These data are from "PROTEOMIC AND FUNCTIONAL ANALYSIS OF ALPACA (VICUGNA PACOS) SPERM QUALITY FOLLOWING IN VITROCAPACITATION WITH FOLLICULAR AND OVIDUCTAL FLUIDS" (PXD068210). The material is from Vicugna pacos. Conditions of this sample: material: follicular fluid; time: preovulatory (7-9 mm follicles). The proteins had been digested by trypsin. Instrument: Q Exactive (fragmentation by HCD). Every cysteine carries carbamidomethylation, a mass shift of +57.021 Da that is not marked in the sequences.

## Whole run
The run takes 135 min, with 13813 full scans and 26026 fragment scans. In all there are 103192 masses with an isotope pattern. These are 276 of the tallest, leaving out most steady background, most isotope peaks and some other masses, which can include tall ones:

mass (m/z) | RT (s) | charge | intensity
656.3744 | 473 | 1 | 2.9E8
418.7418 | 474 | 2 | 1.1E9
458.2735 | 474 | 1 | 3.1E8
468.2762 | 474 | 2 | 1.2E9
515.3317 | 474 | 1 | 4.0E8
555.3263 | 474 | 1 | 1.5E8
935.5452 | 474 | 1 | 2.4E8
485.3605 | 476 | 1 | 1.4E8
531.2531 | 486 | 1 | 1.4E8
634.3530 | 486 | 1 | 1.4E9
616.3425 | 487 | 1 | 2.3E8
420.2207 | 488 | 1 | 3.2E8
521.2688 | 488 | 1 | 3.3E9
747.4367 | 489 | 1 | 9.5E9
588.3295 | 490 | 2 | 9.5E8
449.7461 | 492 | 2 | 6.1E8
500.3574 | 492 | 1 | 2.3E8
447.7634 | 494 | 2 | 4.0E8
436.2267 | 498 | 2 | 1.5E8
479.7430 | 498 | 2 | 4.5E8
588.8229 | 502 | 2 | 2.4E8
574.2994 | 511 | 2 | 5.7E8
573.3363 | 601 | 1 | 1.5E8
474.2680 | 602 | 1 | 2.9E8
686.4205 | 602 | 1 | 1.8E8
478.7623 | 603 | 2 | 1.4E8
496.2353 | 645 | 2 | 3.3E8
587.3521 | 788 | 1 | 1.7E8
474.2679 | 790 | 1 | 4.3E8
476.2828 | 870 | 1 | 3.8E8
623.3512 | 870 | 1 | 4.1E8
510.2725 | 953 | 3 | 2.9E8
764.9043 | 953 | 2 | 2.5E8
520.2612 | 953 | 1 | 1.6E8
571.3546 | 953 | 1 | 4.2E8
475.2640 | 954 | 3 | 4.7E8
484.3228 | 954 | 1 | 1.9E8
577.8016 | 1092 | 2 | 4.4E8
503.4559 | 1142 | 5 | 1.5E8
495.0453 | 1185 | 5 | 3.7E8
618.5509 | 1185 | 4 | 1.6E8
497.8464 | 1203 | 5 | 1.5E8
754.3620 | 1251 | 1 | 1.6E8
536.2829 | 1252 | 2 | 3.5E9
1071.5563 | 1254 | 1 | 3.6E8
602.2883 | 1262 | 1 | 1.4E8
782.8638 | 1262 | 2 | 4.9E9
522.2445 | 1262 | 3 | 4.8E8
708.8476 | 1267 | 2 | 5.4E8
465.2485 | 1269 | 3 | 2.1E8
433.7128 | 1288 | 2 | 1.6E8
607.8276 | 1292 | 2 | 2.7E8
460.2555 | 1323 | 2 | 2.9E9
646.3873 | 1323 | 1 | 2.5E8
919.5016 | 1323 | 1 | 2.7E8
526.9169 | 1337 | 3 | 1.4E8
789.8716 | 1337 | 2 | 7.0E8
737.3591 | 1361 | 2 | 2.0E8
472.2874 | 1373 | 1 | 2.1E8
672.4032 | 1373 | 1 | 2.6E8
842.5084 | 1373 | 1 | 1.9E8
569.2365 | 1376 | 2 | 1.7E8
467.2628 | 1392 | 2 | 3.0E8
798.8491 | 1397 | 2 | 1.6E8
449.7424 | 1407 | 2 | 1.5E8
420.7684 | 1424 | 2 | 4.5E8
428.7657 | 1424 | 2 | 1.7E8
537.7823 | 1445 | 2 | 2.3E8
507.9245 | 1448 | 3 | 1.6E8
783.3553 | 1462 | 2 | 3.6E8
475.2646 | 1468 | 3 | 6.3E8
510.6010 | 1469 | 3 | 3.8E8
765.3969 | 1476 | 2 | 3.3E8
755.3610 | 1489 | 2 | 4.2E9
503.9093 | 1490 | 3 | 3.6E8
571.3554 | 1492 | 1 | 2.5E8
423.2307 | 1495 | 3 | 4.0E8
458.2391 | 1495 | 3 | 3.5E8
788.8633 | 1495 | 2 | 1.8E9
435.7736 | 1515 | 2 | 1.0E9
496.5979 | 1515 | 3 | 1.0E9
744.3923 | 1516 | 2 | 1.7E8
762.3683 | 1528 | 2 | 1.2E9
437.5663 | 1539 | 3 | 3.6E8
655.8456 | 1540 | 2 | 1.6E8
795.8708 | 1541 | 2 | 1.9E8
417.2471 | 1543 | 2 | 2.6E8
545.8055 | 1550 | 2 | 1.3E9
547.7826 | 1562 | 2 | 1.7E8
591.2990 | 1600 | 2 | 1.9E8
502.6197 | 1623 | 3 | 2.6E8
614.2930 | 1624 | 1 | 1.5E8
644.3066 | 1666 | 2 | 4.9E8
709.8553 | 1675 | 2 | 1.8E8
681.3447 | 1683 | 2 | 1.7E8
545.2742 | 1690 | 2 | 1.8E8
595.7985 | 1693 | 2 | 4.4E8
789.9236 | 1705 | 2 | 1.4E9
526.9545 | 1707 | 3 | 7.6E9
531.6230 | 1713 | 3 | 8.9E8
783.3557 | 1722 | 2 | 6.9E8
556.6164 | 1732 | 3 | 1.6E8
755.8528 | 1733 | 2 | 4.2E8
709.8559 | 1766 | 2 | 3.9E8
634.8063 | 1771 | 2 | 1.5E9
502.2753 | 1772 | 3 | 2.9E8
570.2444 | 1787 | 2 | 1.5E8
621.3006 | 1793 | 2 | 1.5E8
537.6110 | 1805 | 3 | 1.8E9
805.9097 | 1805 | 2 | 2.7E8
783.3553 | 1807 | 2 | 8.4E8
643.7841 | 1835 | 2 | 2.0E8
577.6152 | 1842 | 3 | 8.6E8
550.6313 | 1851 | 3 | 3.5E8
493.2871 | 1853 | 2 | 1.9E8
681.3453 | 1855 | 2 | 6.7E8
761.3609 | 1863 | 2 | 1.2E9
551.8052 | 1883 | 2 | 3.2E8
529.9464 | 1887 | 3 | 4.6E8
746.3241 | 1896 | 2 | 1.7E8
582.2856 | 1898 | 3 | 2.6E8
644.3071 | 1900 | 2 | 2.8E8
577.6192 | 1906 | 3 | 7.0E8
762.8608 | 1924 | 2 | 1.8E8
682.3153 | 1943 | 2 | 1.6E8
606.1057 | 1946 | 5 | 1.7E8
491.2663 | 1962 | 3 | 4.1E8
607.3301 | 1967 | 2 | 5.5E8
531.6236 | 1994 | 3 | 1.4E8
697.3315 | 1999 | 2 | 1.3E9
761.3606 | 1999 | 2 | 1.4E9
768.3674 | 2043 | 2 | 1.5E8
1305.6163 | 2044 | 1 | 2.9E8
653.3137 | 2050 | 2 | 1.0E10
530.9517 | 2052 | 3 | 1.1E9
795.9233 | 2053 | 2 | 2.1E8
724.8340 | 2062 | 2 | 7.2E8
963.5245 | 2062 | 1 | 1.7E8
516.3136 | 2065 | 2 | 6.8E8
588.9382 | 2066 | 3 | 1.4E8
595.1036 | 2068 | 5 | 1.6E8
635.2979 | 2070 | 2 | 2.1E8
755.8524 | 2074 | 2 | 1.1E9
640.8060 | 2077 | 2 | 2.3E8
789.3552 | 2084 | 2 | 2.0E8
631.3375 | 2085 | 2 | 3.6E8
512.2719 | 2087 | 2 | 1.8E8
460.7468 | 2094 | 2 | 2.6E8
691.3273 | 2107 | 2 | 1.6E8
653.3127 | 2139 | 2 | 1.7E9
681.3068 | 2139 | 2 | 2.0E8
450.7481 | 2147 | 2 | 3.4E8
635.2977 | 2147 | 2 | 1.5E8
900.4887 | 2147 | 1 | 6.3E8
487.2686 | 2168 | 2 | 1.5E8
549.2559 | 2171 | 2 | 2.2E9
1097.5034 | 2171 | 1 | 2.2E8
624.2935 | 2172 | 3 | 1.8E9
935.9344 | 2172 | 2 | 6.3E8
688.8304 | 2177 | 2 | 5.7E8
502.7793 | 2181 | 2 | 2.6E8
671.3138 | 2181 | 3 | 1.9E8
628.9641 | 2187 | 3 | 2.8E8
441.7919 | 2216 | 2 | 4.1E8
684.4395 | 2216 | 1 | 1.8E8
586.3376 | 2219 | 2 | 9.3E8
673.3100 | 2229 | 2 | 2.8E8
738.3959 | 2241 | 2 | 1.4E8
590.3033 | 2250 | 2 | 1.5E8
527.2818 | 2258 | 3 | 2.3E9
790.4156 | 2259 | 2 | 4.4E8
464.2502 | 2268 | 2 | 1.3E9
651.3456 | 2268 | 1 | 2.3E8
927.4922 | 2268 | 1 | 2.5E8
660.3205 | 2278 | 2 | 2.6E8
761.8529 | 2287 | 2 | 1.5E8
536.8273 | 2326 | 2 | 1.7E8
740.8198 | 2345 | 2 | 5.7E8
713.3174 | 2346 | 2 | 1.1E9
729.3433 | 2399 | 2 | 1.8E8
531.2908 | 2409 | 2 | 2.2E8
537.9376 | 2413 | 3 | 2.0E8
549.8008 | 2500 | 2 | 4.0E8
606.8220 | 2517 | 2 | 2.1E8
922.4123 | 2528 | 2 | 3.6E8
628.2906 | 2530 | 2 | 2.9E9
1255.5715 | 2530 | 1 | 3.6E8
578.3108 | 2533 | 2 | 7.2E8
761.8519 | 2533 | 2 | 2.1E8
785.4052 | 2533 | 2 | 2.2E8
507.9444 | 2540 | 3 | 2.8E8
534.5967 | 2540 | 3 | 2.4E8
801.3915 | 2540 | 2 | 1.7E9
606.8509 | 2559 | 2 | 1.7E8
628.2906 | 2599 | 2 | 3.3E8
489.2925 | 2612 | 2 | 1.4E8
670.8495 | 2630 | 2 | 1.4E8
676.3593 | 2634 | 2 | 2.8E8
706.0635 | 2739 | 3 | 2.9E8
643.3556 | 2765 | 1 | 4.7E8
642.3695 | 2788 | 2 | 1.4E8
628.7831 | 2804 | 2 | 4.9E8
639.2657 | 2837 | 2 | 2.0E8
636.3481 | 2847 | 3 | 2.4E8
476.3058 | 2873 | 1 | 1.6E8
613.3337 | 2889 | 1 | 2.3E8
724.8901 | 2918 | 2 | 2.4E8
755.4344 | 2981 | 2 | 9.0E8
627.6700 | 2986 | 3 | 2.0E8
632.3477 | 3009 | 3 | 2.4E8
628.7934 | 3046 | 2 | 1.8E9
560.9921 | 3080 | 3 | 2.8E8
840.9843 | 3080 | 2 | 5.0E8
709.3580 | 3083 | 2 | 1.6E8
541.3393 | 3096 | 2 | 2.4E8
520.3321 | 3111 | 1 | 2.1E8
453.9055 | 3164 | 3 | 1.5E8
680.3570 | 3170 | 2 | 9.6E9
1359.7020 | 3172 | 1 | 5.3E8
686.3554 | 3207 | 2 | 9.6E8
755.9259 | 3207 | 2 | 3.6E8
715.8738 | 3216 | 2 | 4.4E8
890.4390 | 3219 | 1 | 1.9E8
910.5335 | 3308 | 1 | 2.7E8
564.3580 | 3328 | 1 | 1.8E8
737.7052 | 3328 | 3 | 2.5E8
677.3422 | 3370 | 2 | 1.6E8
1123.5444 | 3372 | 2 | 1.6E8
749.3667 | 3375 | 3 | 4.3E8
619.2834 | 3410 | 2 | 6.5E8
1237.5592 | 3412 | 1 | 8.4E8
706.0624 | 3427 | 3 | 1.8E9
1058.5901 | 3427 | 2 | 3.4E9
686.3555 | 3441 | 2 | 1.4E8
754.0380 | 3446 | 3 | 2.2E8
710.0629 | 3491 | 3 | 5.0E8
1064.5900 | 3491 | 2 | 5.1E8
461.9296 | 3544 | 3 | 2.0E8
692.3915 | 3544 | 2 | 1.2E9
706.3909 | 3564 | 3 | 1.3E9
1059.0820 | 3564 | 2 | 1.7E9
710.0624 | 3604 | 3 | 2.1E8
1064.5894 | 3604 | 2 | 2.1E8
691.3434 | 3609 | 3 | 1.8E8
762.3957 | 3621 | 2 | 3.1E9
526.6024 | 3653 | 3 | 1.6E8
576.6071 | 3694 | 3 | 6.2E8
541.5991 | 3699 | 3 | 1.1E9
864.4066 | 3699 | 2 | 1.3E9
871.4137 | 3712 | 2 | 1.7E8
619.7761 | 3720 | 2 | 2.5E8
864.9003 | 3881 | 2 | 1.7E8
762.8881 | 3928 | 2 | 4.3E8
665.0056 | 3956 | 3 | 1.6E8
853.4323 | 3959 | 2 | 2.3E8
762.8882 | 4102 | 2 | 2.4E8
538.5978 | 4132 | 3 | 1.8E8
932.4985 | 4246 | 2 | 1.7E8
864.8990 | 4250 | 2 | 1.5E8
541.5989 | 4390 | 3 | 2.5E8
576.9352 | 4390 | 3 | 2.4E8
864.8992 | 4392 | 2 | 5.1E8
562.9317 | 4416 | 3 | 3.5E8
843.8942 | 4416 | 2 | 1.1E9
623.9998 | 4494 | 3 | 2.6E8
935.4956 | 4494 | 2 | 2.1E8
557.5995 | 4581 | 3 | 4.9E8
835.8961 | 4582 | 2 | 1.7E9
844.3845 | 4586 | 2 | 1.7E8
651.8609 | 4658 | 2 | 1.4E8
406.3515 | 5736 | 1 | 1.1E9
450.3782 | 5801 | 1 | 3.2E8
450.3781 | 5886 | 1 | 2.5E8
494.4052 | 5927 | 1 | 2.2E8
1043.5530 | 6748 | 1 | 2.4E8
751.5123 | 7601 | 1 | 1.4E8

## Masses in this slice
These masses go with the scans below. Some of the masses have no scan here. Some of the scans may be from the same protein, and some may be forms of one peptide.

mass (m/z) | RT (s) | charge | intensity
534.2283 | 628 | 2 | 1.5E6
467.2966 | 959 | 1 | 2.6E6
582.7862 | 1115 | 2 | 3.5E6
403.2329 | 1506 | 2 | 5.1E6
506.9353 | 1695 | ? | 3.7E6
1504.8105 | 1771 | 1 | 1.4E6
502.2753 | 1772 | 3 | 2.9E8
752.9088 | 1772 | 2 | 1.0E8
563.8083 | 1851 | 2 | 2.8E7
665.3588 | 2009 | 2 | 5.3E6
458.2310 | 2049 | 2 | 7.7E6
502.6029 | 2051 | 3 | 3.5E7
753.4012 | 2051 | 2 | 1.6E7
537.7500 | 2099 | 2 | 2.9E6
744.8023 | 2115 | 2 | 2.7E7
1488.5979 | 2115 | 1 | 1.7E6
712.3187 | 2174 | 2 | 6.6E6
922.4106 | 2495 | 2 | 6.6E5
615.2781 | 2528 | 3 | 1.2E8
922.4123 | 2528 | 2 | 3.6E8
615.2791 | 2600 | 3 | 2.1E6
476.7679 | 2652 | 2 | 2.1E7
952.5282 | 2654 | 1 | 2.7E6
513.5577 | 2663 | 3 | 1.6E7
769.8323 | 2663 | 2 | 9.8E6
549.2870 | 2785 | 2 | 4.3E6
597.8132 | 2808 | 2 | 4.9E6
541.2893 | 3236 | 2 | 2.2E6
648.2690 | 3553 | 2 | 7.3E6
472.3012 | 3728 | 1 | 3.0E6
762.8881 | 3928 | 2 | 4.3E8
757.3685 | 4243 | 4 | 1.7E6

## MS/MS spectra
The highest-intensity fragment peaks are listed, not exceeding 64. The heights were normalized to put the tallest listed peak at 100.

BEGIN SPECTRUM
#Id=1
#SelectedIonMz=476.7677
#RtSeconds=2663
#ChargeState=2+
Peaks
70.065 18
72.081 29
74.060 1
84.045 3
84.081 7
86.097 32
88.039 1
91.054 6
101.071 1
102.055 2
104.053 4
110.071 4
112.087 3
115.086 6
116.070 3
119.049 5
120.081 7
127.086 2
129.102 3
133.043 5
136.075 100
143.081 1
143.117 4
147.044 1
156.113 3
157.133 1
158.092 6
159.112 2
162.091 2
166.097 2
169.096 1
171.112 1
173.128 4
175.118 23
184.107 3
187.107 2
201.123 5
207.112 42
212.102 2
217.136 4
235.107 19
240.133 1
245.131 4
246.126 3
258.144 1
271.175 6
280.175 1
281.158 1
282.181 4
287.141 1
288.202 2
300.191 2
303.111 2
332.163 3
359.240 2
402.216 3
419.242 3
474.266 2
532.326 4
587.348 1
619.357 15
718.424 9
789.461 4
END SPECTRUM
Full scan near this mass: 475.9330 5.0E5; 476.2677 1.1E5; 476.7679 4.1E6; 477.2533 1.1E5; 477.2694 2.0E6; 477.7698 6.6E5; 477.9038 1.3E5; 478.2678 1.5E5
Peak assignments: 175.118 is y1, 288.202 is y2, 419.242 is y3, 532.326 is y4, 619.357 is y5, 718.424 is y6, 789.461 is y7, 235.107 is b2, 158.092 is y1-NH3, 271.175 is y2-NH3, 402.216 is y3-NH3, 207.112 is a2, 143.117 is internal-AV-CO, 159.112 is internal-VS-CO, 169.096 is internal-VS-H2O, 171.112 is internal-AV, 173.128 is internal-SL-CO, 187.107 is internal-VS, 201.123 is internal-SL, 217.136 is internal-LM-CO, 240.133 is internal-AVS-H2O, 245.131 is internal-LM, 258.144 is internal-AVS, 282.181 is internal-VSL-H2O, 300.191 is internal-VSL, 332.163 is internal-SLM, 72.081 is imm. V, 86.097 is imm. L/I, 104.053 is imm. M, 112.087 is imm. R-NH3, 136.075 is imm. Y
Call: YAVSLMLR 0.99
Source protein: Albumin (ALB, A0A6I9IHM8)

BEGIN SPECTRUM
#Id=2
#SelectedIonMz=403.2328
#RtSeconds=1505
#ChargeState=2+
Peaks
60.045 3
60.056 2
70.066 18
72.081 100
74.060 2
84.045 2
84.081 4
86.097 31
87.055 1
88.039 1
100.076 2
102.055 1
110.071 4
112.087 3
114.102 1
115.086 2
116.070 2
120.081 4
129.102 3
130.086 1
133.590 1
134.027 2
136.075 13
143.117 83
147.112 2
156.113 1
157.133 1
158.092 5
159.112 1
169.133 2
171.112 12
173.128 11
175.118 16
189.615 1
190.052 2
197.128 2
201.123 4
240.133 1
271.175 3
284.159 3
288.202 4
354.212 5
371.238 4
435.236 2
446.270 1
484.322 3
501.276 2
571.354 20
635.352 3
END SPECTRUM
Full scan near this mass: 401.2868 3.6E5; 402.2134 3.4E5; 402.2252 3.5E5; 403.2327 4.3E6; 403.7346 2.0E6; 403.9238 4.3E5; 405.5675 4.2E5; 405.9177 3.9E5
Peak assignments: 175.118 is y1, 288.202 is y2, 435.236 is y3, 635.352 is y5, 171.112 is b2, 158.092 is y1-NH3, 271.175 is y2-NH3, 371.238 is y3-CH4SO, 484.322 is y4-CH4SO, 571.354 is y5-CH4SO, 240.133 is b3-H2O, 143.117 is a2, 173.128 is internal-SL-CO, 201.123 is internal-SL, 60.045 is imm. S, 72.081 is imm. V, 86.097 is imm. L/I, 112.087 is imm. R-NH3
Call: AVSLM[Oxidation]LR 0.45
Source protein: Albumin (ALB, A0A6I9IHM8), if the peptide is right

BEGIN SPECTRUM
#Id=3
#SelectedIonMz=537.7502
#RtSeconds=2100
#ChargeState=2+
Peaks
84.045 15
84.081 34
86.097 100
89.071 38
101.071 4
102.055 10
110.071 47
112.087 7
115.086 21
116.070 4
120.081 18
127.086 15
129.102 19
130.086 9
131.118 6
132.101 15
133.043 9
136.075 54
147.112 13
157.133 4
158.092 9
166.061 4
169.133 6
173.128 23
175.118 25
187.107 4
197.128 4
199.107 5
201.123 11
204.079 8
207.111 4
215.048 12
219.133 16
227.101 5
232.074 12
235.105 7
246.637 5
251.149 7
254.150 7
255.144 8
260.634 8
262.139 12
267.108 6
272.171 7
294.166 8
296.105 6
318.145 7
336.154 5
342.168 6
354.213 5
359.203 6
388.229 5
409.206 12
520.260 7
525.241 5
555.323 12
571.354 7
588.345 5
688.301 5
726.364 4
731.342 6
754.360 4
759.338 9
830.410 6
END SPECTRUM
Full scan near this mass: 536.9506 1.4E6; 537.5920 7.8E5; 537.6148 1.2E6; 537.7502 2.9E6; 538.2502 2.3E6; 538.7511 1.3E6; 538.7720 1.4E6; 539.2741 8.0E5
Peak assignments: 147.112 is y1, 262.139 is y2, 409.206 is y3, 232.074 is b2, 129.102 is y1-H2O, 130.086 is y1-NH3, 204.079 is a2, 84.081 is imm. K-NH3, 120.081 is imm. F, 133.043 is imm. C(cam), 136.075 is imm. Y
Call: ACYATVFDK 0.60
Source protein: Albumin (ALB, A0A6I9IHM8), if the peptide is right

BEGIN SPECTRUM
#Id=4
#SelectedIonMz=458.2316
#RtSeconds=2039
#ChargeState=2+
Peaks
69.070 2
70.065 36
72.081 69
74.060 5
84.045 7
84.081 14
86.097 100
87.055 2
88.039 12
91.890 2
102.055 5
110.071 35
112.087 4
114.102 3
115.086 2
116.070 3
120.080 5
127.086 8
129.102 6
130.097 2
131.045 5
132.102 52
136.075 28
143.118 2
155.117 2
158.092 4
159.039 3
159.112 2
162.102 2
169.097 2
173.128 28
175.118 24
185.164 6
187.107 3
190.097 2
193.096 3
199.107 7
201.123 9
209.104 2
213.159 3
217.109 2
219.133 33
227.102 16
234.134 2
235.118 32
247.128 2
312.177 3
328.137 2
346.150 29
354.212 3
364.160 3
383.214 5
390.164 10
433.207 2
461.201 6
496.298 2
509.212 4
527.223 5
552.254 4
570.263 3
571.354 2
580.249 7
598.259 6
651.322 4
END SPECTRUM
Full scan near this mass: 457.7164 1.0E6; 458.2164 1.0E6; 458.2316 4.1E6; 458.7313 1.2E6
Peak assignments: 132.102 is y1, 219.133 is y2, 235.118 is b2, 364.160 is b3, 527.223 is b4, 598.259 is b5, 201.123 is y2-H2O, 217.109 is b2-H2O, 346.150 is b3-H2O, 509.212 is b4-H2O, 580.249 is b5-H2O, 570.263 is a5, 159.112 is internal-VS-CO, 169.097 is internal-VS-H2O, 187.107 is internal-VS, 199.107 is internal-PE-CO, 227.102 is internal-PE, 390.164 is internal-PEY, 461.201 is internal-PEYA, 70.065 is imm. P, 72.081 is imm. V, 84.045 is imm. E-H2O, 86.097 is imm. L/I, 102.055 is imm. E, 110.071 is imm. H, 136.075 is imm. Y
Call: HPEYAVSL 0.99
Source protein: Albumin (ALB, A0A6I9IHM8)

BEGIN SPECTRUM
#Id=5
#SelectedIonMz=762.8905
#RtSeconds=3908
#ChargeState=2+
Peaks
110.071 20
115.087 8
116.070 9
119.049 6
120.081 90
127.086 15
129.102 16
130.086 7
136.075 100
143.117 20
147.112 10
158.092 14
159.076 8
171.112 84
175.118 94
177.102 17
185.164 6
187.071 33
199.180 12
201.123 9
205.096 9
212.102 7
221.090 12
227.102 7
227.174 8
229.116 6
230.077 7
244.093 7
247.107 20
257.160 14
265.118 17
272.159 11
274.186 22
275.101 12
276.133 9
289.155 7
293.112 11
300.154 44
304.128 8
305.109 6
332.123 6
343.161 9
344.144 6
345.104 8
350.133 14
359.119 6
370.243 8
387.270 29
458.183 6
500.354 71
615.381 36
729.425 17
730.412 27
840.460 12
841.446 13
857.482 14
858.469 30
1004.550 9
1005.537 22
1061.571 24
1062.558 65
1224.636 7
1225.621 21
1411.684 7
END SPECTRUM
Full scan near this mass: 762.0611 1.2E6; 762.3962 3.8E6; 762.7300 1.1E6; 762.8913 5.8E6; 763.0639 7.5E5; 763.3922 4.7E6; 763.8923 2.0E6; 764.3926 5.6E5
Peak assignments: 175.118 is y1, 274.186 is y2, 387.270 is y3, 500.354 is y4, 615.381 is y5, 730.412 is y6, 858.469 is y7, 1005.537 is y8, 1062.558 is y9, 1225.621 is y10, 1411.684 is y12, 171.112 is b2, 300.154 is b3, 158.092 is y1-NH3, 257.160 is y2-NH3, 370.243 is y3-NH3, 840.460 is y7-H2O, 841.446 is y7-NH3, 143.117 is a2, 272.159 is a3, 159.076 is internal-GE-CO, 177.102 is internal-GF-CO, 187.071 is internal-GE, 199.180 is internal-IL-CO, 201.123 is internal-DI-CO, 205.096 is internal-GF, 221.090 is internal-YG, 227.174 is internal-IL, 229.116 is internal-DI, 244.093 is internal-QN[Deamidated], 265.118 is internal-EY-CO, 275.101 is internal-EY-H2O, 276.133 is internal-FQ, 293.112 is internal-EY, 332.123 is internal-GEY-H2O, 344.144 is internal-N[Deamidated]DI, 350.133 is internal-GEY, 359.119 is internal-QN[Deamidated]D, 120.081 is imm. F, 136.075 is imm. Y
Call: LGEYGFQN[Deamidated]DILVR 0.75; or LGEYGFQ[Deamidated]NDILVR 0.25
Source protein: Albumin (ALB, A0A6I9IHM8)

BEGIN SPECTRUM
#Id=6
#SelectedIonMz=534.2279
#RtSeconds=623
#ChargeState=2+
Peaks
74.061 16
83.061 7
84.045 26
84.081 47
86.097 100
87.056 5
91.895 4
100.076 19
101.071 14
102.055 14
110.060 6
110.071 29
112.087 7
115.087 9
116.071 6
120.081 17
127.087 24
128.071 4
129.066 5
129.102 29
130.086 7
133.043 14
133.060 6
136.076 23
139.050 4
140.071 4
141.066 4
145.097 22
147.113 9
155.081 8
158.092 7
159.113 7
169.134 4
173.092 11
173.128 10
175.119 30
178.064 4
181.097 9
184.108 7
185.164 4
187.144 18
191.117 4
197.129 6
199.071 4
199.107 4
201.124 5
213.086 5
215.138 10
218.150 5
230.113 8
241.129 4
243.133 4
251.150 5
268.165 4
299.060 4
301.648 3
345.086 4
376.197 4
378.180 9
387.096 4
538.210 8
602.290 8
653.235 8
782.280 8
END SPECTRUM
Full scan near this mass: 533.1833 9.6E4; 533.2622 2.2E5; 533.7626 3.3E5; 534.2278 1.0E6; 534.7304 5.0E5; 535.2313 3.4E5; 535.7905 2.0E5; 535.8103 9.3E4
Peak assignments: 147.113 is y1, 218.150 is y2, 378.180 is y3, 538.210 is y4, 653.235 is y5, 782.280 is y6, 173.092 is b2, 129.102 is y1-H2O, 130.086 is y1-NH3, 201.124 is y2-NH3, 155.081 is b2-H2O, 268.165 is b3-H2O, 145.097 is a2, 74.061 is imm. T, 84.045 is imm. E-H2O, 84.081 is imm. K-NH3, 86.097 is imm. L/I, 102.055 is imm. E, 133.043 is imm. C(cam)
Call: ATLEDCCAK 0.98
Source protein: Albumin (ALB, A0A6I9IHM8)

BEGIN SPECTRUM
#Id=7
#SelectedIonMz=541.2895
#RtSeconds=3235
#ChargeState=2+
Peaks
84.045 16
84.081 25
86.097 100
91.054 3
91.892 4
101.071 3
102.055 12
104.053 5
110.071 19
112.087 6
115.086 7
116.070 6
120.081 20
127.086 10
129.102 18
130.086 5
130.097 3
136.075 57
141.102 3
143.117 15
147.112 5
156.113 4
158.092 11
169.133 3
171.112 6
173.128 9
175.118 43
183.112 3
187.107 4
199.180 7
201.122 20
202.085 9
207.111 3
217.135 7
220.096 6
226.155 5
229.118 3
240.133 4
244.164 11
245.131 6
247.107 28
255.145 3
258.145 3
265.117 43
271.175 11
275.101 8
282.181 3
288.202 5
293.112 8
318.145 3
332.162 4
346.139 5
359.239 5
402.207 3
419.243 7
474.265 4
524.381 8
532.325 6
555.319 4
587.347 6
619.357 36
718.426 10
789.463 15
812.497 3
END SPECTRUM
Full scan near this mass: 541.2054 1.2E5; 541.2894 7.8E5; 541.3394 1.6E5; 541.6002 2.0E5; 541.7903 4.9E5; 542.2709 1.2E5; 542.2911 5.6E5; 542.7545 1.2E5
Compared with scan 1, the neutral mass is about 129.04 Da heavier. Shared peaks include that scan's y1, y2, y3, y4, y5, y6 and y7.
Peak assignments: 175.118 is y1, 288.202 is y2, 419.243 is y3, 532.325 is y4, 619.357 is y5, 718.426 is y6, 789.463 is y7, 293.112 is b2, 158.092 is y1-NH3, 271.175 is y2-NH3, 275.101 is b2-H2O, 346.139 is b3-H2O, 102.055 is a1, 265.117 is a2, 143.117 is internal-AV-CO, 171.112 is internal-AV, 173.128 is internal-SL-CO, 183.112 is internal-SL-H2O, 187.107 is internal-VS, 201.122 is internal-SL, 217.135 is internal-LM-CO, 240.133 is internal-AVS-H2O, 245.131 is internal-LM, 258.145 is internal-AVS, 332.162 is internal-SLM, 84.045 is imm. E-H2O, 86.097 is imm. L/I, 104.053 is imm. M, 112.087 is imm. R-NH3, 136.075 is imm. Y
Call: EYAVSLMLR 0.99
Source protein: Albumin (ALB, A0A6I9IHM8)

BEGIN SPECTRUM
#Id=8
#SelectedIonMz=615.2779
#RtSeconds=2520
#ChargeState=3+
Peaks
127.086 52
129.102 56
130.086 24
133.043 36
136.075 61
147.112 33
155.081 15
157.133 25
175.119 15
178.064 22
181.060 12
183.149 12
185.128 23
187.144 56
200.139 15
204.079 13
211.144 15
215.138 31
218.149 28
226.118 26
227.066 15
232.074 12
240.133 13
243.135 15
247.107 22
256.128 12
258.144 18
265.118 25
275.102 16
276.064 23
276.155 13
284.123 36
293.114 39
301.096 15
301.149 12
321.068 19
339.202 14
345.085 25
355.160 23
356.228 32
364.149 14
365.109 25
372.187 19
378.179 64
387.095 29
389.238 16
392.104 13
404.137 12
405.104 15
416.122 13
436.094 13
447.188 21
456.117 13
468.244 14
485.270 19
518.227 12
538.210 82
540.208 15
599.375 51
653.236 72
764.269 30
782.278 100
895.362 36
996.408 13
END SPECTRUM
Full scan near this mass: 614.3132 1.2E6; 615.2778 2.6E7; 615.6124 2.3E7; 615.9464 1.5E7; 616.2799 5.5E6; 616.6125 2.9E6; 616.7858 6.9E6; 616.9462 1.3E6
Relative to scan 6, the neutral mass is about 776.37 Da heavier. Shared peaks include scan 6's y1, y2, y3, y4, y5 and y6.
Peak assignments: 147.112 is y1, 218.149 is y2, 378.179 is y3, 538.210 is y4, 653.236 is y5, 782.278 is y6, 895.362 is y7, 996.408 is y8, 185.128 is b2, 356.228 is b3, 485.270 is b4, 129.102 is y1-H2O, 130.086 is y1-NH3, 200.139 is y2-H2O, 764.269 is y6-H2O, 339.202 is b3-NH3, 468.244 is b4-NH3, 157.133 is a2, 187.144 is internal-TL-CO, 204.079 is internal-CA-CO, 215.138 is internal-TL, 232.074 is internal-CA, 243.135 is internal-LE, 265.118 is internal-EY-CO, 275.102 is internal-EY-H2O, 276.064 is internal-DC, 293.114 is internal-EY, 301.149 is internal-K[Carbamyl]E, 321.068 is internal-CC, 364.149 is internal-YEA, 372.187 is internal-AK[Carbamyl]E, 387.095 is internal-EDC-H2O, 392.104 is internal-CCA, 405.104 is internal-EDC, 436.094 is internal-DCC, 133.043 is imm. C(cam), 136.075 is imm. Y
Call: IAK[Carbamyl]EYEATLEDCCAK 0.90
Source protein: Albumin (ALB, A0A6I9IHM8)

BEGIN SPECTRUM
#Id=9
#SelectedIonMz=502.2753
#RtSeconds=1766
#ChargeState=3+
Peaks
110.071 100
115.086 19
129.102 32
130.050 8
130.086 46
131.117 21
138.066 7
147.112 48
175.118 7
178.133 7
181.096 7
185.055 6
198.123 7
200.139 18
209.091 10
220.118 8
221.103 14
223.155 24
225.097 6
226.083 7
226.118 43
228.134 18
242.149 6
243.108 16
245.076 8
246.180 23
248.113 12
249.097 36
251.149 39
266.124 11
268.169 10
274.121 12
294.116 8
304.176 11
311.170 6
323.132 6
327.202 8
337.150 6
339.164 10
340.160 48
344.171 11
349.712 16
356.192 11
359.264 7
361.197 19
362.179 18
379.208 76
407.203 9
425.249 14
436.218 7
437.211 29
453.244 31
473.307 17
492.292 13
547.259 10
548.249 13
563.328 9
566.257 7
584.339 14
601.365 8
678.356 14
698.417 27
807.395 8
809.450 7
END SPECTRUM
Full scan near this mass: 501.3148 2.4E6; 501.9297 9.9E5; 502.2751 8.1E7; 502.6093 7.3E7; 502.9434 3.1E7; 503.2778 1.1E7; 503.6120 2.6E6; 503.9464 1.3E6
Peak assignments: 147.112 is y1, 246.180 is y2, 359.264 is y3, 473.307 is y4, 601.365 is y5, 698.417 is y6, 349.712 is y6++, 242.149 is b2, 379.208 is b3, 492.292 is b4, 563.328 is b5, 678.356 is b6, 807.395 is b7, 129.102 is y1-H2O, 130.086 is y1-NH3, 584.339 is y5-NH3, 809.450 is y7-H2O, 361.197 is b3-H2O, 362.179 is b3-NH3, 198.123 is internal-PQ-CO, 200.139 is internal-NL-CO, 223.155 is internal-HL-CO, 226.118 is internal-PQ, 228.134 is internal-NL, 243.108 is internal-QN, 245.076 is internal-DE, 251.149 is internal-HL, 266.124 is internal-QH, 327.202 is internal-NLV, 340.160 is internal-PQN, 356.192 is internal-QNL, 437.211 is internal-HLAD, 453.244 is internal-PQNL, 110.071 is imm. H
Call: LQHLADEPQNLVK 0.99
Source protein: Albumin (ALB, A0A6I9IHM8)

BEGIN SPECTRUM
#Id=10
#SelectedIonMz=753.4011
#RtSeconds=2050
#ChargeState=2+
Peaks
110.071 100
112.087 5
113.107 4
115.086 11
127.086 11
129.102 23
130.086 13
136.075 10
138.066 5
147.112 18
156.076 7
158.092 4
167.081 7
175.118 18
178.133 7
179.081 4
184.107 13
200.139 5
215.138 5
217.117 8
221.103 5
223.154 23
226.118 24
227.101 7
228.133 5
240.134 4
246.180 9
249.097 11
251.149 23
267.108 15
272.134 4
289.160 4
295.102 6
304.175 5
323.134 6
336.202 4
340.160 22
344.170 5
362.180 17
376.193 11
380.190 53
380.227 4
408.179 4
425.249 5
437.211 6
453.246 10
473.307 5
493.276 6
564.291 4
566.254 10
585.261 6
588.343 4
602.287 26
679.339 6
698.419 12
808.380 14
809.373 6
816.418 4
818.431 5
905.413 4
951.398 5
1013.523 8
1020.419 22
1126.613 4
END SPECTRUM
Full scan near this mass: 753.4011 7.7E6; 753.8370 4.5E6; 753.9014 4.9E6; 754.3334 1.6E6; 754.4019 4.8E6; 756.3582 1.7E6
Against scan 9, the neutral mass is about 0.98 Da heavier. The peaks in common include scan 9's y1, y2, y4 and y6. Shifted by that mass: that scan's b3 to 380.190, b4 to 493.276, b6 to 679.339, b7 to 808.380.
Peak assignments: 147.112 is y1, 246.180 is y2, 473.307 is y4, 698.419 is y6, 1013.523 is y9, 1126.613 is y10, 380.190 is b3, 493.276 is b4, 679.339 is b6, 808.380 is b7, 129.102 is y1-H2O, 130.086 is y1-NH3, 362.180 is b3-H2O, 215.138 is a2, 340.160 is internal-PQN, 437.211 is internal-HLAD, 453.246 is internal-PQNL, 110.071 is imm. H
Call: LQ[Deamidated]HLADEPQNLVK 0.98
Source protein: Albumin (ALB, A0A6I9IHM8)

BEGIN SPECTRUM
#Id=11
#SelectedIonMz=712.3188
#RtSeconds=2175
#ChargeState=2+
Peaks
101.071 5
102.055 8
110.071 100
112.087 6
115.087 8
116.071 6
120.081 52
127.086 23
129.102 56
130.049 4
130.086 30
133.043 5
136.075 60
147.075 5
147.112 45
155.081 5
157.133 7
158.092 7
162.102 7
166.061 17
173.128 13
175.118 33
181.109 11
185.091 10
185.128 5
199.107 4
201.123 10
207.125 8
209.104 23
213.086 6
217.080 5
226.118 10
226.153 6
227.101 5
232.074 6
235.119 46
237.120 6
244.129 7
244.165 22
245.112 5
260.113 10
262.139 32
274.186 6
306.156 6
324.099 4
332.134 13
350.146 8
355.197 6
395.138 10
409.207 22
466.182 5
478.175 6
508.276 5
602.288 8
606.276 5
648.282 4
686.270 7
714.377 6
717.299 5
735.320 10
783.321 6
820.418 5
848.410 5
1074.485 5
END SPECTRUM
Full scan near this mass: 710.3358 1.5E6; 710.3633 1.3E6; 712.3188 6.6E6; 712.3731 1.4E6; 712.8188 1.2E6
Peak assignments: 147.112 is y1, 262.139 is y2, 409.207 is y3, 508.276 is y4, 1074.485 is y9, 606.276 is y10++, 213.086 is b2, 350.146 is b3, 129.102 is y1-H2O, 130.086 is y1-NH3, 244.129 is y2-H2O, 245.112 is y2-NH3, 332.134 is b3-H2O, 185.091 is a2, 173.128 is internal-TV-CO, 181.109 is internal-HA-CO, 201.123 is internal-TV, 207.125 is internal-PH-CO, 209.104 is internal-HA, 232.074 is internal-AC, 235.119 is internal-PH, 306.156 is internal-PHA, 324.099 is internal-CY, 395.138 is internal-ACY, 466.182 is internal-PHAC, 110.071 is imm. H, 120.081 is imm. F, 133.043 is imm. C(cam), 136.075 is imm. Y
Call: DPHACYATVFDK 0.99
Source protein: Albumin (ALB, A0A6I9IHM8)

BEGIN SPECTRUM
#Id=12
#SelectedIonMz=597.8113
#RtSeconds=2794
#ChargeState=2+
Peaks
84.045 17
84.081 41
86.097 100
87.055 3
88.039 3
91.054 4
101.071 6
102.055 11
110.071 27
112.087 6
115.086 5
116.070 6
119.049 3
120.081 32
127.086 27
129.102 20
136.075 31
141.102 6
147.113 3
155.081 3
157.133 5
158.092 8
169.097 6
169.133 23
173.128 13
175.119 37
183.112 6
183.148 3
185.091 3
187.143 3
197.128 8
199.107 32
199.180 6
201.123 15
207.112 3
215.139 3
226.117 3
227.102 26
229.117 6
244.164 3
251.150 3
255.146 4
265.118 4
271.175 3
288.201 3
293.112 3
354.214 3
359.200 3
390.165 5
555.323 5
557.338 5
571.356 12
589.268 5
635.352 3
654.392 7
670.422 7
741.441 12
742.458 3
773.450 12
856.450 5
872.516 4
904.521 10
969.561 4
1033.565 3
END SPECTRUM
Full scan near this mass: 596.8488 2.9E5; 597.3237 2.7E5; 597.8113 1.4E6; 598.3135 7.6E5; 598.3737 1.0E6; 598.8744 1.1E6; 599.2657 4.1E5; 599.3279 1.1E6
Peak assignments: 175.119 is y1, 288.201 is y2, 635.352 is y5, 227.102 is b2, 390.165 is b3, 158.092 is y1-NH3, 271.175 is y2-NH3, 571.356 is y5-CH4SO, 670.422 is y6-CH4SO, 359.200 is y6-NH3++, 904.521 is y8-CH4SO, 1033.565 is y9-CH4SO, 199.107 is a2, 84.045 is imm. E-H2O, 86.097 is imm. L/I, 102.055 is imm. E, 112.087 is imm. R-NH3, 136.075 is imm. Y
Call: PEYAVSLM[Oxidation]LR 0.98
Source protein: Albumin (ALB, A0A6I9IHM8)

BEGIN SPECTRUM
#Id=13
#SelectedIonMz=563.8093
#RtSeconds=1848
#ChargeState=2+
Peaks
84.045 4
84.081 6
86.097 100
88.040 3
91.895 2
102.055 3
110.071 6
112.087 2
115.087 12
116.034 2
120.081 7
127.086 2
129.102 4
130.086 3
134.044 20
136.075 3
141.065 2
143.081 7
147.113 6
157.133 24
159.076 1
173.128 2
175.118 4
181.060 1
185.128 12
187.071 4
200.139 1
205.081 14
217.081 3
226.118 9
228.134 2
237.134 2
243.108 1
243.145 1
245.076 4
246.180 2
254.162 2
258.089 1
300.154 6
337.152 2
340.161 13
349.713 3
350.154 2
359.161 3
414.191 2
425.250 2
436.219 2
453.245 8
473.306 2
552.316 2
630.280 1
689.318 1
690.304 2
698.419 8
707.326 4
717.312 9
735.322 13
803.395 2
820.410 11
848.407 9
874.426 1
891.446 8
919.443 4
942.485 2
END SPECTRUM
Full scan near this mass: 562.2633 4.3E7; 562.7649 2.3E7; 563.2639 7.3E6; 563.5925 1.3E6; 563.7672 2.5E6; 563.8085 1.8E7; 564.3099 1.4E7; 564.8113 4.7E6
Relative to scan 9, the neutral mass is about 378.20 Da lighter. The peaks in common include scan 9's y1, y2, y4, y6 and y6++. Moved by the same mass: that scan's b5 to 185.128 (b2 here), b6 to 300.154 (b3 here).
Peak assignments: 147.113 is y1, 246.180 is y2, 473.306 is y4, 698.419 is y6, 349.713 is y6++, 942.485 is y8, 185.128 is b2, 300.154 is b3, 129.102 is y1-H2O, 130.086 is y1-NH3, 157.133 is a2, 159.076 is internal-AD-CO, 187.071 is internal-AD, 200.139 is internal-NL-CO, 217.081 is internal-DE-CO, 226.118 is internal-PQ, 228.134 is internal-NL, 243.108 is internal-QN, 245.076 is internal-DE, 340.161 is internal-PQN, 453.245 is internal-PQNL, 552.316 is internal-PQNLV, 84.045 is imm. E-H2O, 84.081 is imm. K-NH3, 86.097 is imm. L/I, 88.040 is imm. D, 102.055 is imm. E
Call: LADEPQNLVK 0.75
Source protein: Albumin (ALB, A0A6I9IHM8), if the peptide is right

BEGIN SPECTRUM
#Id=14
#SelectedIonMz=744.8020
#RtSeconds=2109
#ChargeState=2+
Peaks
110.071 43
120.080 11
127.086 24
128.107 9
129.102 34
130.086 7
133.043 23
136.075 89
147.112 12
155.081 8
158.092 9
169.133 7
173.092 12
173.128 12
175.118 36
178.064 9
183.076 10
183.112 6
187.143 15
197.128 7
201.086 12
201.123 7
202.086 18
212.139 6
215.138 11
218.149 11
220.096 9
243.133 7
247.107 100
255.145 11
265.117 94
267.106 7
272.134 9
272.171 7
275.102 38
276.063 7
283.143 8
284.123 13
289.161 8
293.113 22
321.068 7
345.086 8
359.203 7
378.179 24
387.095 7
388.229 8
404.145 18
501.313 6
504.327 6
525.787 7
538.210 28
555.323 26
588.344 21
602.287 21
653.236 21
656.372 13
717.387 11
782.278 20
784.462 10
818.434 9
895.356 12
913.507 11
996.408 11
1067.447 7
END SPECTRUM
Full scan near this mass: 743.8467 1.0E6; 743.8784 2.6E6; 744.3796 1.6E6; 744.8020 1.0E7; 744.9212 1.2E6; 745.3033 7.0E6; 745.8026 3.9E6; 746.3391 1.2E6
Relative to scan 6, this peptide measures about 421.15 Da heavier. Shared peaks include that scan's y1, y2, y3, y4, y5 and y6.
Peak assignments: 147.112 is y1, 218.149 is y2, 378.179 is y3, 538.210 is y4, 653.236 is y5, 782.278 is y6, 895.356 is y7, 996.408 is y8, 1067.447 is y9, 293.113 is b2, 129.102 is y1-H2O, 130.086 is y1-NH3, 201.123 is y2-NH3, 275.102 is b2-H2O, 404.145 is b3-H2O, 265.117 is a2, 133.043 is imm. C(cam), 136.075 is imm. Y
Call: EYEATLEDCCAK 0.99
Source protein: Albumin (ALB, A0A6I9IHM8)

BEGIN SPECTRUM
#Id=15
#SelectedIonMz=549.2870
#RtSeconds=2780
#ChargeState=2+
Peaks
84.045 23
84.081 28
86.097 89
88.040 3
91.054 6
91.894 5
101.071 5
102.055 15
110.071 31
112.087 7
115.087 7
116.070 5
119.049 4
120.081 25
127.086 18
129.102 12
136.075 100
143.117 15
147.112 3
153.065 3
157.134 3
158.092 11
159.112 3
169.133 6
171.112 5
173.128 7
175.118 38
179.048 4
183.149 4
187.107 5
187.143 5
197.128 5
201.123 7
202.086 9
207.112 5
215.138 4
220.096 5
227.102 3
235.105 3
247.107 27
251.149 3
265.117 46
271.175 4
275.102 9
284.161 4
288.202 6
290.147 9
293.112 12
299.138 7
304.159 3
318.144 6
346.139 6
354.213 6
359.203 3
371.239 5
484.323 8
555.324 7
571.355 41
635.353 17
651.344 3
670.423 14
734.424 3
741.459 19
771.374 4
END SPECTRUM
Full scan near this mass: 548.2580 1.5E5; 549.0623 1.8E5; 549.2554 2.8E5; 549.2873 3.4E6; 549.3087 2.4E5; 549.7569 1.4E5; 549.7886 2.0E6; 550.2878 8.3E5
Against scan 7, the neutral mass is about 16.00 Da heavier. Shared peaks include scan 7's b2, y1 and y2. Moved by the same mass: scan 7's y5 to 635.353, y6 to 734.424.
Peak assignments: 175.118 is y1, 288.202 is y2, 635.353 is y5, 734.424 is y6, 293.112 is b2, 158.092 is y1-NH3, 271.175 is y2-NH3, 371.239 is y3-CH4SO, 484.323 is y4-CH4SO, 571.355 is y5-CH4SO, 670.423 is y6-CH4SO, 359.203 is y6-NH3++, 741.459 is y7-CH4SO, 275.102 is b2-H2O, 346.139 is b3-H2O, 102.055 is a1, 265.117 is a2, 143.117 is internal-AV-CO, 159.112 is internal-VS-CO, 171.112 is internal-AV, 173.128 is internal-SL-CO, 187.107 is internal-VS, 201.123 is internal-SL, 207.112 is internal-YA-CO, 235.105 is internal-YA, 84.045 is imm. E-H2O, 86.097 is imm. L/I, 112.087 is imm. R-NH3, 136.075 is imm. Y
Call: EYAVSLM[Oxidation]LR 0.99
Source protein: Albumin (ALB, A0A6I9IHM8)

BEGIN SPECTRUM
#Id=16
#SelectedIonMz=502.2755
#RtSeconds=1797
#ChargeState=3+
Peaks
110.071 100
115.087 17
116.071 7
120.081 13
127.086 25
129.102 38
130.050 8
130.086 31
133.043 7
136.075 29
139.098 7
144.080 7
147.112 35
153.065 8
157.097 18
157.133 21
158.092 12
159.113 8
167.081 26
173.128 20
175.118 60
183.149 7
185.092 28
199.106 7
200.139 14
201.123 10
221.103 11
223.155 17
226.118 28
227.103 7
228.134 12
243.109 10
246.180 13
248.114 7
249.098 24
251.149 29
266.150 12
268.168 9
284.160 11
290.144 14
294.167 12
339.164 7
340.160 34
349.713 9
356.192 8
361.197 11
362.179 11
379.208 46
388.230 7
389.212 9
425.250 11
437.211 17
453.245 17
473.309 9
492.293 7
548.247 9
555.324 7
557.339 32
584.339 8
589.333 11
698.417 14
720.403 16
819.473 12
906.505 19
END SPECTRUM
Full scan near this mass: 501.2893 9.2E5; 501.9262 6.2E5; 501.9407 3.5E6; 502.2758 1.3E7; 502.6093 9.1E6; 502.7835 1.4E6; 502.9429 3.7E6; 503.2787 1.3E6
The same precursor as scan 9. Recurring here: scan 9's b3, b4, y1, y2, y4, y6 and y6++.
Peak assignments: 147.112 is y1, 246.180 is y2, 473.309 is y4, 698.417 is y6, 349.713 is y6++, 379.208 is b3, 492.293 is b4, 129.102 is y1-H2O, 130.086 is y1-NH3, 584.339 is y5-NH3, 361.197 is b3-H2O, 362.179 is b3-NH3, 340.160 is internal-PQN, 356.192 is internal-QNL, 437.211 is internal-HLAD, 453.245 is internal-PQNL, 110.071 is imm. H
Call: LQHLADEPQNLVK 0.99
Source protein: Albumin (ALB, A0A6I9IHM8)

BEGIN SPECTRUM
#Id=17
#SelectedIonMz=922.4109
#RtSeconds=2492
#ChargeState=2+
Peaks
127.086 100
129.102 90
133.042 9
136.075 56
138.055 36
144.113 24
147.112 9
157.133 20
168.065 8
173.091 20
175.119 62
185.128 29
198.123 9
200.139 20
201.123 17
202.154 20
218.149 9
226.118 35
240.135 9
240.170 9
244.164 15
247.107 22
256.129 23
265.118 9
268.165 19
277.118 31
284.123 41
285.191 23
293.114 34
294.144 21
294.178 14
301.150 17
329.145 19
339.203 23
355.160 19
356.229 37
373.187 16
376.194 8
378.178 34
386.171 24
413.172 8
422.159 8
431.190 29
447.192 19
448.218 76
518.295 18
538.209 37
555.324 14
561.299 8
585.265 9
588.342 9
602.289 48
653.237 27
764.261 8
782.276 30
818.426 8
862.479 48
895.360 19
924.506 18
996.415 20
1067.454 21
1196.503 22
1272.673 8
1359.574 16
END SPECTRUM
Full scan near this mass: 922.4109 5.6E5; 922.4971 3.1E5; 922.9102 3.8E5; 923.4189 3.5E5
The same neutral mass as scan 8, in a different charge state and at about the same time. Recurring here: scan 8's y1, y2, y3, y4, y5, y6, y7 and y8.
Peak assignments: 147.112 is y1, 218.149 is y2, 378.178 is y3, 538.209 is y4, 653.237 is y5, 782.276 is y6, 895.360 is y7, 996.415 is y8, 1067.454 is y9, 1196.503 is y10, 1359.574 is y11, 185.128 is b2, 356.229 is b3, 129.102 is y1-H2O, 200.139 is y2-H2O, 201.123 is y2-NH3, 764.261 is y6-H2O, 339.203 is b3-NH3, 157.133 is a2, 133.042 is imm. C(cam), 136.075 is imm. Y
Call: IAK[Carbamyl]EYEATLEDCCAK 0.90
Source protein: Albumin (ALB, A0A6I9IHM8)

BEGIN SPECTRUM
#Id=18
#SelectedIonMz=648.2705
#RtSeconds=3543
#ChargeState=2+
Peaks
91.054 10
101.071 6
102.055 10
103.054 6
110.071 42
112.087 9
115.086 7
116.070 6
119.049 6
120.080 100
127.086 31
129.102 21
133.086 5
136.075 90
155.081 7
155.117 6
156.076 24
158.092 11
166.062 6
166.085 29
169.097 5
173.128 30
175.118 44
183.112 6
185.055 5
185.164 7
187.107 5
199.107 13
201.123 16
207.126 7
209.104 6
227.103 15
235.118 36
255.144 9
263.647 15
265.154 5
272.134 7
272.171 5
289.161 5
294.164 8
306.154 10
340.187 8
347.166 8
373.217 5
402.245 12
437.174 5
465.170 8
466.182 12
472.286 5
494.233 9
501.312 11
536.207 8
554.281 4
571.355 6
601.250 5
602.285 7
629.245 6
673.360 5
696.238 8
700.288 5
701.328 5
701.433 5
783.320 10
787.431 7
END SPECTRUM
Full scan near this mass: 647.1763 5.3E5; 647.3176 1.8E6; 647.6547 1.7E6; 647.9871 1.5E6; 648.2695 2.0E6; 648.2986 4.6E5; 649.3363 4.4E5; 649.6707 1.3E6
Peak assignments: 166.085 is y1, 265.154 is y2, 465.170 is b4, 536.207 is b5, 696.238 is b6, 437.174 is a4, 306.154 is internal-PHA, 466.182 is internal-PHAC, 629.245 is internal-PHACY, 700.288 is internal-PHACYA, 110.071 is imm. H, 120.080 is imm. F, 136.075 is imm. Y
Call: DDPHACYATVF 0.65
Source protein: Albumin (ALB, A0A6I9IHM8), if the peptide is right

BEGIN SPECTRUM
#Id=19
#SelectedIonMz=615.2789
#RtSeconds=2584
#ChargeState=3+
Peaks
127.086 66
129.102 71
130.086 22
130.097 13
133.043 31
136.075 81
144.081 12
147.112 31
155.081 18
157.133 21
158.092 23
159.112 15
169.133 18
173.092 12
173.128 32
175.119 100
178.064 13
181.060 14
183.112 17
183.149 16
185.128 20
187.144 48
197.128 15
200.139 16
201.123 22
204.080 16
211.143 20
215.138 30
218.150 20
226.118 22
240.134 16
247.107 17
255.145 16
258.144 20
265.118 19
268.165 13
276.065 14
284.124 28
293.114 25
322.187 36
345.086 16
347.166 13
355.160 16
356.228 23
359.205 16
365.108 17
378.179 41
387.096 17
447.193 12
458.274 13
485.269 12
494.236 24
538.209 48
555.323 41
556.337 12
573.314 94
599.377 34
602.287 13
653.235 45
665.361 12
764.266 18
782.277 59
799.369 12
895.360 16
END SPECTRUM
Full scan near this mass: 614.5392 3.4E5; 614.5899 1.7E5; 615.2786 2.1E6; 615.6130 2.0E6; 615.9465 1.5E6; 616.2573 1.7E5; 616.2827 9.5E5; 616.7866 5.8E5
Same precursor as scan 8. The peaks in common include that scan's b4, y1, y2, y3, y4, y5, y6 and y7.
Peak assignments: 147.112 is y1, 218.150 is y2, 378.179 is y3, 538.209 is y4, 653.235 is y5, 782.277 is y6, 895.360 is y7, 185.128 is b2, 356.228 is b3, 485.269 is b4, 129.102 is y1-H2O, 130.086 is y1-NH3, 200.139 is y2-H2O, 201.123 is y2-NH3, 764.266 is y6-H2O, 157.133 is a2, 133.043 is imm. C(cam), 136.075 is imm. Y
Call: IAK[Carbamyl]EYEATLEDCCAK 0.90
Source protein: Albumin (ALB, A0A6I9IHM8)

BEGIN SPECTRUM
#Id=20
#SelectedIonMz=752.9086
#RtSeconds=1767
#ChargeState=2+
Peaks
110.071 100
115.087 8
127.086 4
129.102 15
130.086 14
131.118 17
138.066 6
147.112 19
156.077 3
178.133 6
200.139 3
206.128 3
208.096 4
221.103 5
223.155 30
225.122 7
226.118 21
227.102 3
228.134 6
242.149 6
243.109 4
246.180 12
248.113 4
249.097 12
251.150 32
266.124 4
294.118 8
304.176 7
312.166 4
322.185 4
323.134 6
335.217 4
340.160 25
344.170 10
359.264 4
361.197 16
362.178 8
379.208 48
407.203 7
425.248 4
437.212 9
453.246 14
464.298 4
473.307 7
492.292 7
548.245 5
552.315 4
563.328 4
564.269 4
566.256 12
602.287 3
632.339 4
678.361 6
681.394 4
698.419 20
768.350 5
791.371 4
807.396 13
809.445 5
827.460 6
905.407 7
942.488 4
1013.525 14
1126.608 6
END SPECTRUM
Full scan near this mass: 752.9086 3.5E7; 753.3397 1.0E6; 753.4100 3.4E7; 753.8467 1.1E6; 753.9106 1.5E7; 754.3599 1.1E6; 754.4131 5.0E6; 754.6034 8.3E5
Same neutral mass as scan 9, at another charge and at about the same time. The peaks in common include scan 9's b5, b6, b7, y1, y2, y3, y4 and y6.
Peak assignments: 147.112 is y1, 246.180 is y2, 359.264 is y3, 473.307 is y4, 698.419 is y6, 827.460 is y7, 942.488 is y8, 1013.525 is y9, 1126.608 is y10, 632.339 is y11++, 242.149 is b2, 379.208 is b3, 492.292 is b4, 563.328 is b5, 678.361 is b6, 807.396 is b7, 129.102 is y1-H2O, 130.086 is y1-NH3, 681.394 is y6-NH3, 809.445 is y7-H2O, 225.122 is b2-NH3, 361.197 is b3-H2O, 362.178 is b3-NH3, 464.298 is a4, 200.139 is internal-NL-CO, 223.155 is internal-HL-CO, 226.118 is internal-PQ, 227.102 is internal-EP, 228.134 is internal-NL, 243.109 is internal-QN, 251.150 is internal-HL, 266.124 is internal-QH, 322.185 is internal-HLA, 340.160 is internal-PQN, 437.212 is internal-HLAD, 453.246 is internal-PQNL, 552.315 is internal-PQNLV, 110.071 is imm. H
Call: LQHLADEPQNLVK 0.99
Source protein: Albumin (ALB, A0A6I9IHM8)

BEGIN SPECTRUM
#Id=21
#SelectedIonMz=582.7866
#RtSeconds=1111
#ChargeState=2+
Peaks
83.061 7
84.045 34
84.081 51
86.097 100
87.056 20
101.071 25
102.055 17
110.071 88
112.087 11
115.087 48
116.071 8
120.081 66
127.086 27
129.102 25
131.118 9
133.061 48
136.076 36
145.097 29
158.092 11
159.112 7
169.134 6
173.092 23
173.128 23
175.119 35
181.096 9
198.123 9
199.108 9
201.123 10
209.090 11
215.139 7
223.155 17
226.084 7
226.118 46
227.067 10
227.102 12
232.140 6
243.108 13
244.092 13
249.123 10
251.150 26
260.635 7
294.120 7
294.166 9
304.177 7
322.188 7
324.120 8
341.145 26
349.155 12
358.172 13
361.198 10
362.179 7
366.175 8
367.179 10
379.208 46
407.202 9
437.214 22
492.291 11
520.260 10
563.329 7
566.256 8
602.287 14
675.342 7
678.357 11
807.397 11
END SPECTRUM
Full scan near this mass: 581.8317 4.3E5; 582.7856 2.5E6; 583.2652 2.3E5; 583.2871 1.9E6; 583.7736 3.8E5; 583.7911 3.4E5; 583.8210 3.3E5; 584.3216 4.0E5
Compared with scan 20, this peptide measures about 340.24 Da lighter. The peaks in common include scan 20's b3, b4, b5, b6 and b7. Moved by the same mass: scan 20's y4 to 133.061 (y1 here), y6 to 358.172 (y3 here).
Peak assignments: 133.061 is y1, 358.172 is y3, 379.208 is b3, 492.291 is b4, 563.329 is b5, 678.357 is b6, 807.397 is b7, 243.108 is y2-H2O, 244.092 is y2-NH3, 341.145 is y3-NH3, 361.198 is b3-H2O, 362.179 is b3-NH3, 322.188 is internal-HLA, 437.214 is internal-HLAD, 84.045 is imm. E-H2O, 86.097 is imm. L/I, 87.056 is imm. N, 101.071 is imm. Q, 102.055 is imm. E, 110.071 is imm. H
Call: LQHLADEPQN 0.99
Source protein: Albumin (ALB, A0A6I9IHM8)

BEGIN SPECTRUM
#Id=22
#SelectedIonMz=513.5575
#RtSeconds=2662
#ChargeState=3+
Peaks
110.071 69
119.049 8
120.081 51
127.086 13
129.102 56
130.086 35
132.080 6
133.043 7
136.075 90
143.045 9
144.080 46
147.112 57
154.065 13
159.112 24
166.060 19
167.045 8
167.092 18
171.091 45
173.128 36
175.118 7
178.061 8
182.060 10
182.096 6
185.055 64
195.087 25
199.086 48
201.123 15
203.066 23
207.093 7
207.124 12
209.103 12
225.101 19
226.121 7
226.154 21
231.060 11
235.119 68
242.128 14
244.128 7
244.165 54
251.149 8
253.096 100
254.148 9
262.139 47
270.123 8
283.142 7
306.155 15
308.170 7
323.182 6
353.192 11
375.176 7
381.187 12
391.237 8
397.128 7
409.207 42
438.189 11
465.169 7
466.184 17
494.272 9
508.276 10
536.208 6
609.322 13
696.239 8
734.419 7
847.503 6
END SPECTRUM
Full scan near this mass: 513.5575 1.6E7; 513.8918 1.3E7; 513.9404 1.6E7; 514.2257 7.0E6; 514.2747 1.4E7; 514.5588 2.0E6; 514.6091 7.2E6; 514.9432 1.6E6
Relative to scan 11, the neutral mass is about 115.03 Da heavier. The peaks in common include that scan's y1, y2, y3 and y4. Moved by the same mass: that scan's b3 to 465.169 (b4 here).
Peak assignments: 147.112 is y1, 262.139 is y2, 409.207 is y3, 508.276 is y4, 609.322 is y5, 231.060 is b2, 465.169 is b4, 536.208 is b5, 696.239 is b6, 129.102 is y1-H2O, 130.086 is y1-NH3, 244.128 is y2-H2O, 203.066 is a2, 306.155 is internal-PHA, 466.184 is internal-PHAC, 110.071 is imm. H, 120.081 is imm. F, 133.043 is imm. C(cam), 136.075 is imm. Y
Call: DDPHACYATVFDK 0.99
Source protein: Albumin (ALB, A0A6I9IHM8)

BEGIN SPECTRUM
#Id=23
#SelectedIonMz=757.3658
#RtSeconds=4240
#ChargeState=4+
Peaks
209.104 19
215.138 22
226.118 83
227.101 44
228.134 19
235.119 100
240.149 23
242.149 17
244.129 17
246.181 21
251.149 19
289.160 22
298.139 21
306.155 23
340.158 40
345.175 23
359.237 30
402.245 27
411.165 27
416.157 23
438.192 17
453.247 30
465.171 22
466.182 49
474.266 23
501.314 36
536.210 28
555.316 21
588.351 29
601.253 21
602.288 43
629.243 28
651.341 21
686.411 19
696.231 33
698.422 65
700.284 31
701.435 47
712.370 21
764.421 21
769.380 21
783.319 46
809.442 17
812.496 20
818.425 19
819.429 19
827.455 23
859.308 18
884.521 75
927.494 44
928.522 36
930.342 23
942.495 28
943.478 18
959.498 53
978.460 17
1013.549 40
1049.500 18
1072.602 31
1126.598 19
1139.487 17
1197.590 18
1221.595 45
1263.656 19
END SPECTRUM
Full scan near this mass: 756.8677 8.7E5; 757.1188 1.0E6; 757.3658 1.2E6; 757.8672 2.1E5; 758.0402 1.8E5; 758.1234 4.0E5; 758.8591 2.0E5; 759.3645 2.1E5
Peak assignments: 246.181 is y2, 698.422 is y6, 827.455 is y7, 942.495 is y8, 1126.598 is y10, 1263.656 is y11, 465.171 is b4, 536.210 is b5, 696.231 is b6, 859.308 is b7, 930.342 is b8, 809.442 is y7-H2O
Call: DDPHACYATVFDKLQ[Deamidated]HLADEPQNLVK with an M+1 precursor 0.45; or DDPHACYATVFDKLQHLADEPQNLVK with an M+2 precursor 0.45
Source protein: Albumin (ALB, A0A6I9IHM8)

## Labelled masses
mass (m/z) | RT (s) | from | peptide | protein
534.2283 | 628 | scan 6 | ATLEDCCAK | ALB
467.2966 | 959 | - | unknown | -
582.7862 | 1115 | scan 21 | LQHLADEPQN | ALB
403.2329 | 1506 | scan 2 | AVSLM[Oxidation]LR (only a guess) | ALB, if the peptide is right
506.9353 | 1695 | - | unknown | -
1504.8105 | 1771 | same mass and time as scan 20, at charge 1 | LQHLADEPQNLVK | ALB
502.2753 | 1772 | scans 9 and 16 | LQHLADEPQNLVK | ALB
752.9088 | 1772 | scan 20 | LQHLADEPQNLVK | ALB
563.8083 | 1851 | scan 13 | LADEPQNLVK (uncertain) | ALB, if the peptide is right
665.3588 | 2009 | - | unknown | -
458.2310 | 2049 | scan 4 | HPEYAVSL | ALB
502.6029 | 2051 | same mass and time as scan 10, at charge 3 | LQ[Deamidated]HLADEPQNLVK | ALB
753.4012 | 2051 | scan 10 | LQ[Deamidated]HLADEPQNLVK | ALB
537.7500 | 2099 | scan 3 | ACYATVFDK (uncertain) | ALB, if the peptide is right
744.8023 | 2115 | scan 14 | EYEATLEDCCAK | ALB
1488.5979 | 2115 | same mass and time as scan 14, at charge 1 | EYEATLEDCCAK | ALB
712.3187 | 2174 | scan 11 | DPHACYATVFDK | ALB
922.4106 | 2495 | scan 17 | IAK[Carbamyl]EYEATLEDCCAK | ALB
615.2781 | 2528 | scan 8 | IAK[Carbamyl]EYEATLEDCCAK | ALB
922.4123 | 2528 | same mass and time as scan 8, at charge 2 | IAK[Carbamyl]EYEATLEDCCAK | ALB
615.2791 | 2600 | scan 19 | IAK[Carbamyl]EYEATLEDCCAK | ALB
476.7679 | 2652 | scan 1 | YAVSLMLR | ALB
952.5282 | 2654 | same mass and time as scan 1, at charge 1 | YAVSLMLR | ALB
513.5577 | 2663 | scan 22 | DDPHACYATVFDK | ALB
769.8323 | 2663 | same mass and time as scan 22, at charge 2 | DDPHACYATVFDK | ALB
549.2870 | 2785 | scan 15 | EYAVSLM[Oxidation]LR | ALB
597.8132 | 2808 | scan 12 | PEYAVSLM[Oxidation]LR | ALB
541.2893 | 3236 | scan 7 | EYAVSLMLR | ALB
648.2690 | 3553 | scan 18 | DDPHACYATVF (uncertain) | ALB, if the peptide is right
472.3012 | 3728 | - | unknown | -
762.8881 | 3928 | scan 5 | LGEYGFQN[Deamidated]DILVR (site uncertain) | ALB
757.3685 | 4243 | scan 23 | DDPHACYATVFDKLQ[Deamidated]HLADEPQNLVK with an M+1 precursor (uncertain) | ALB

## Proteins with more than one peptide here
- Scans 1, 4, 5, 6, 7, 8, 9, 10, 11, 12, 14, 15, 16, 17, 19, 20, 21, 22 and 23: 13 peptides of Albumin (ALB, A0A6I9IHM8). These scans cover residues 361-412 and 421-433 of its 607 residues. Scans 2, 3, 13 and 18 may belong here too.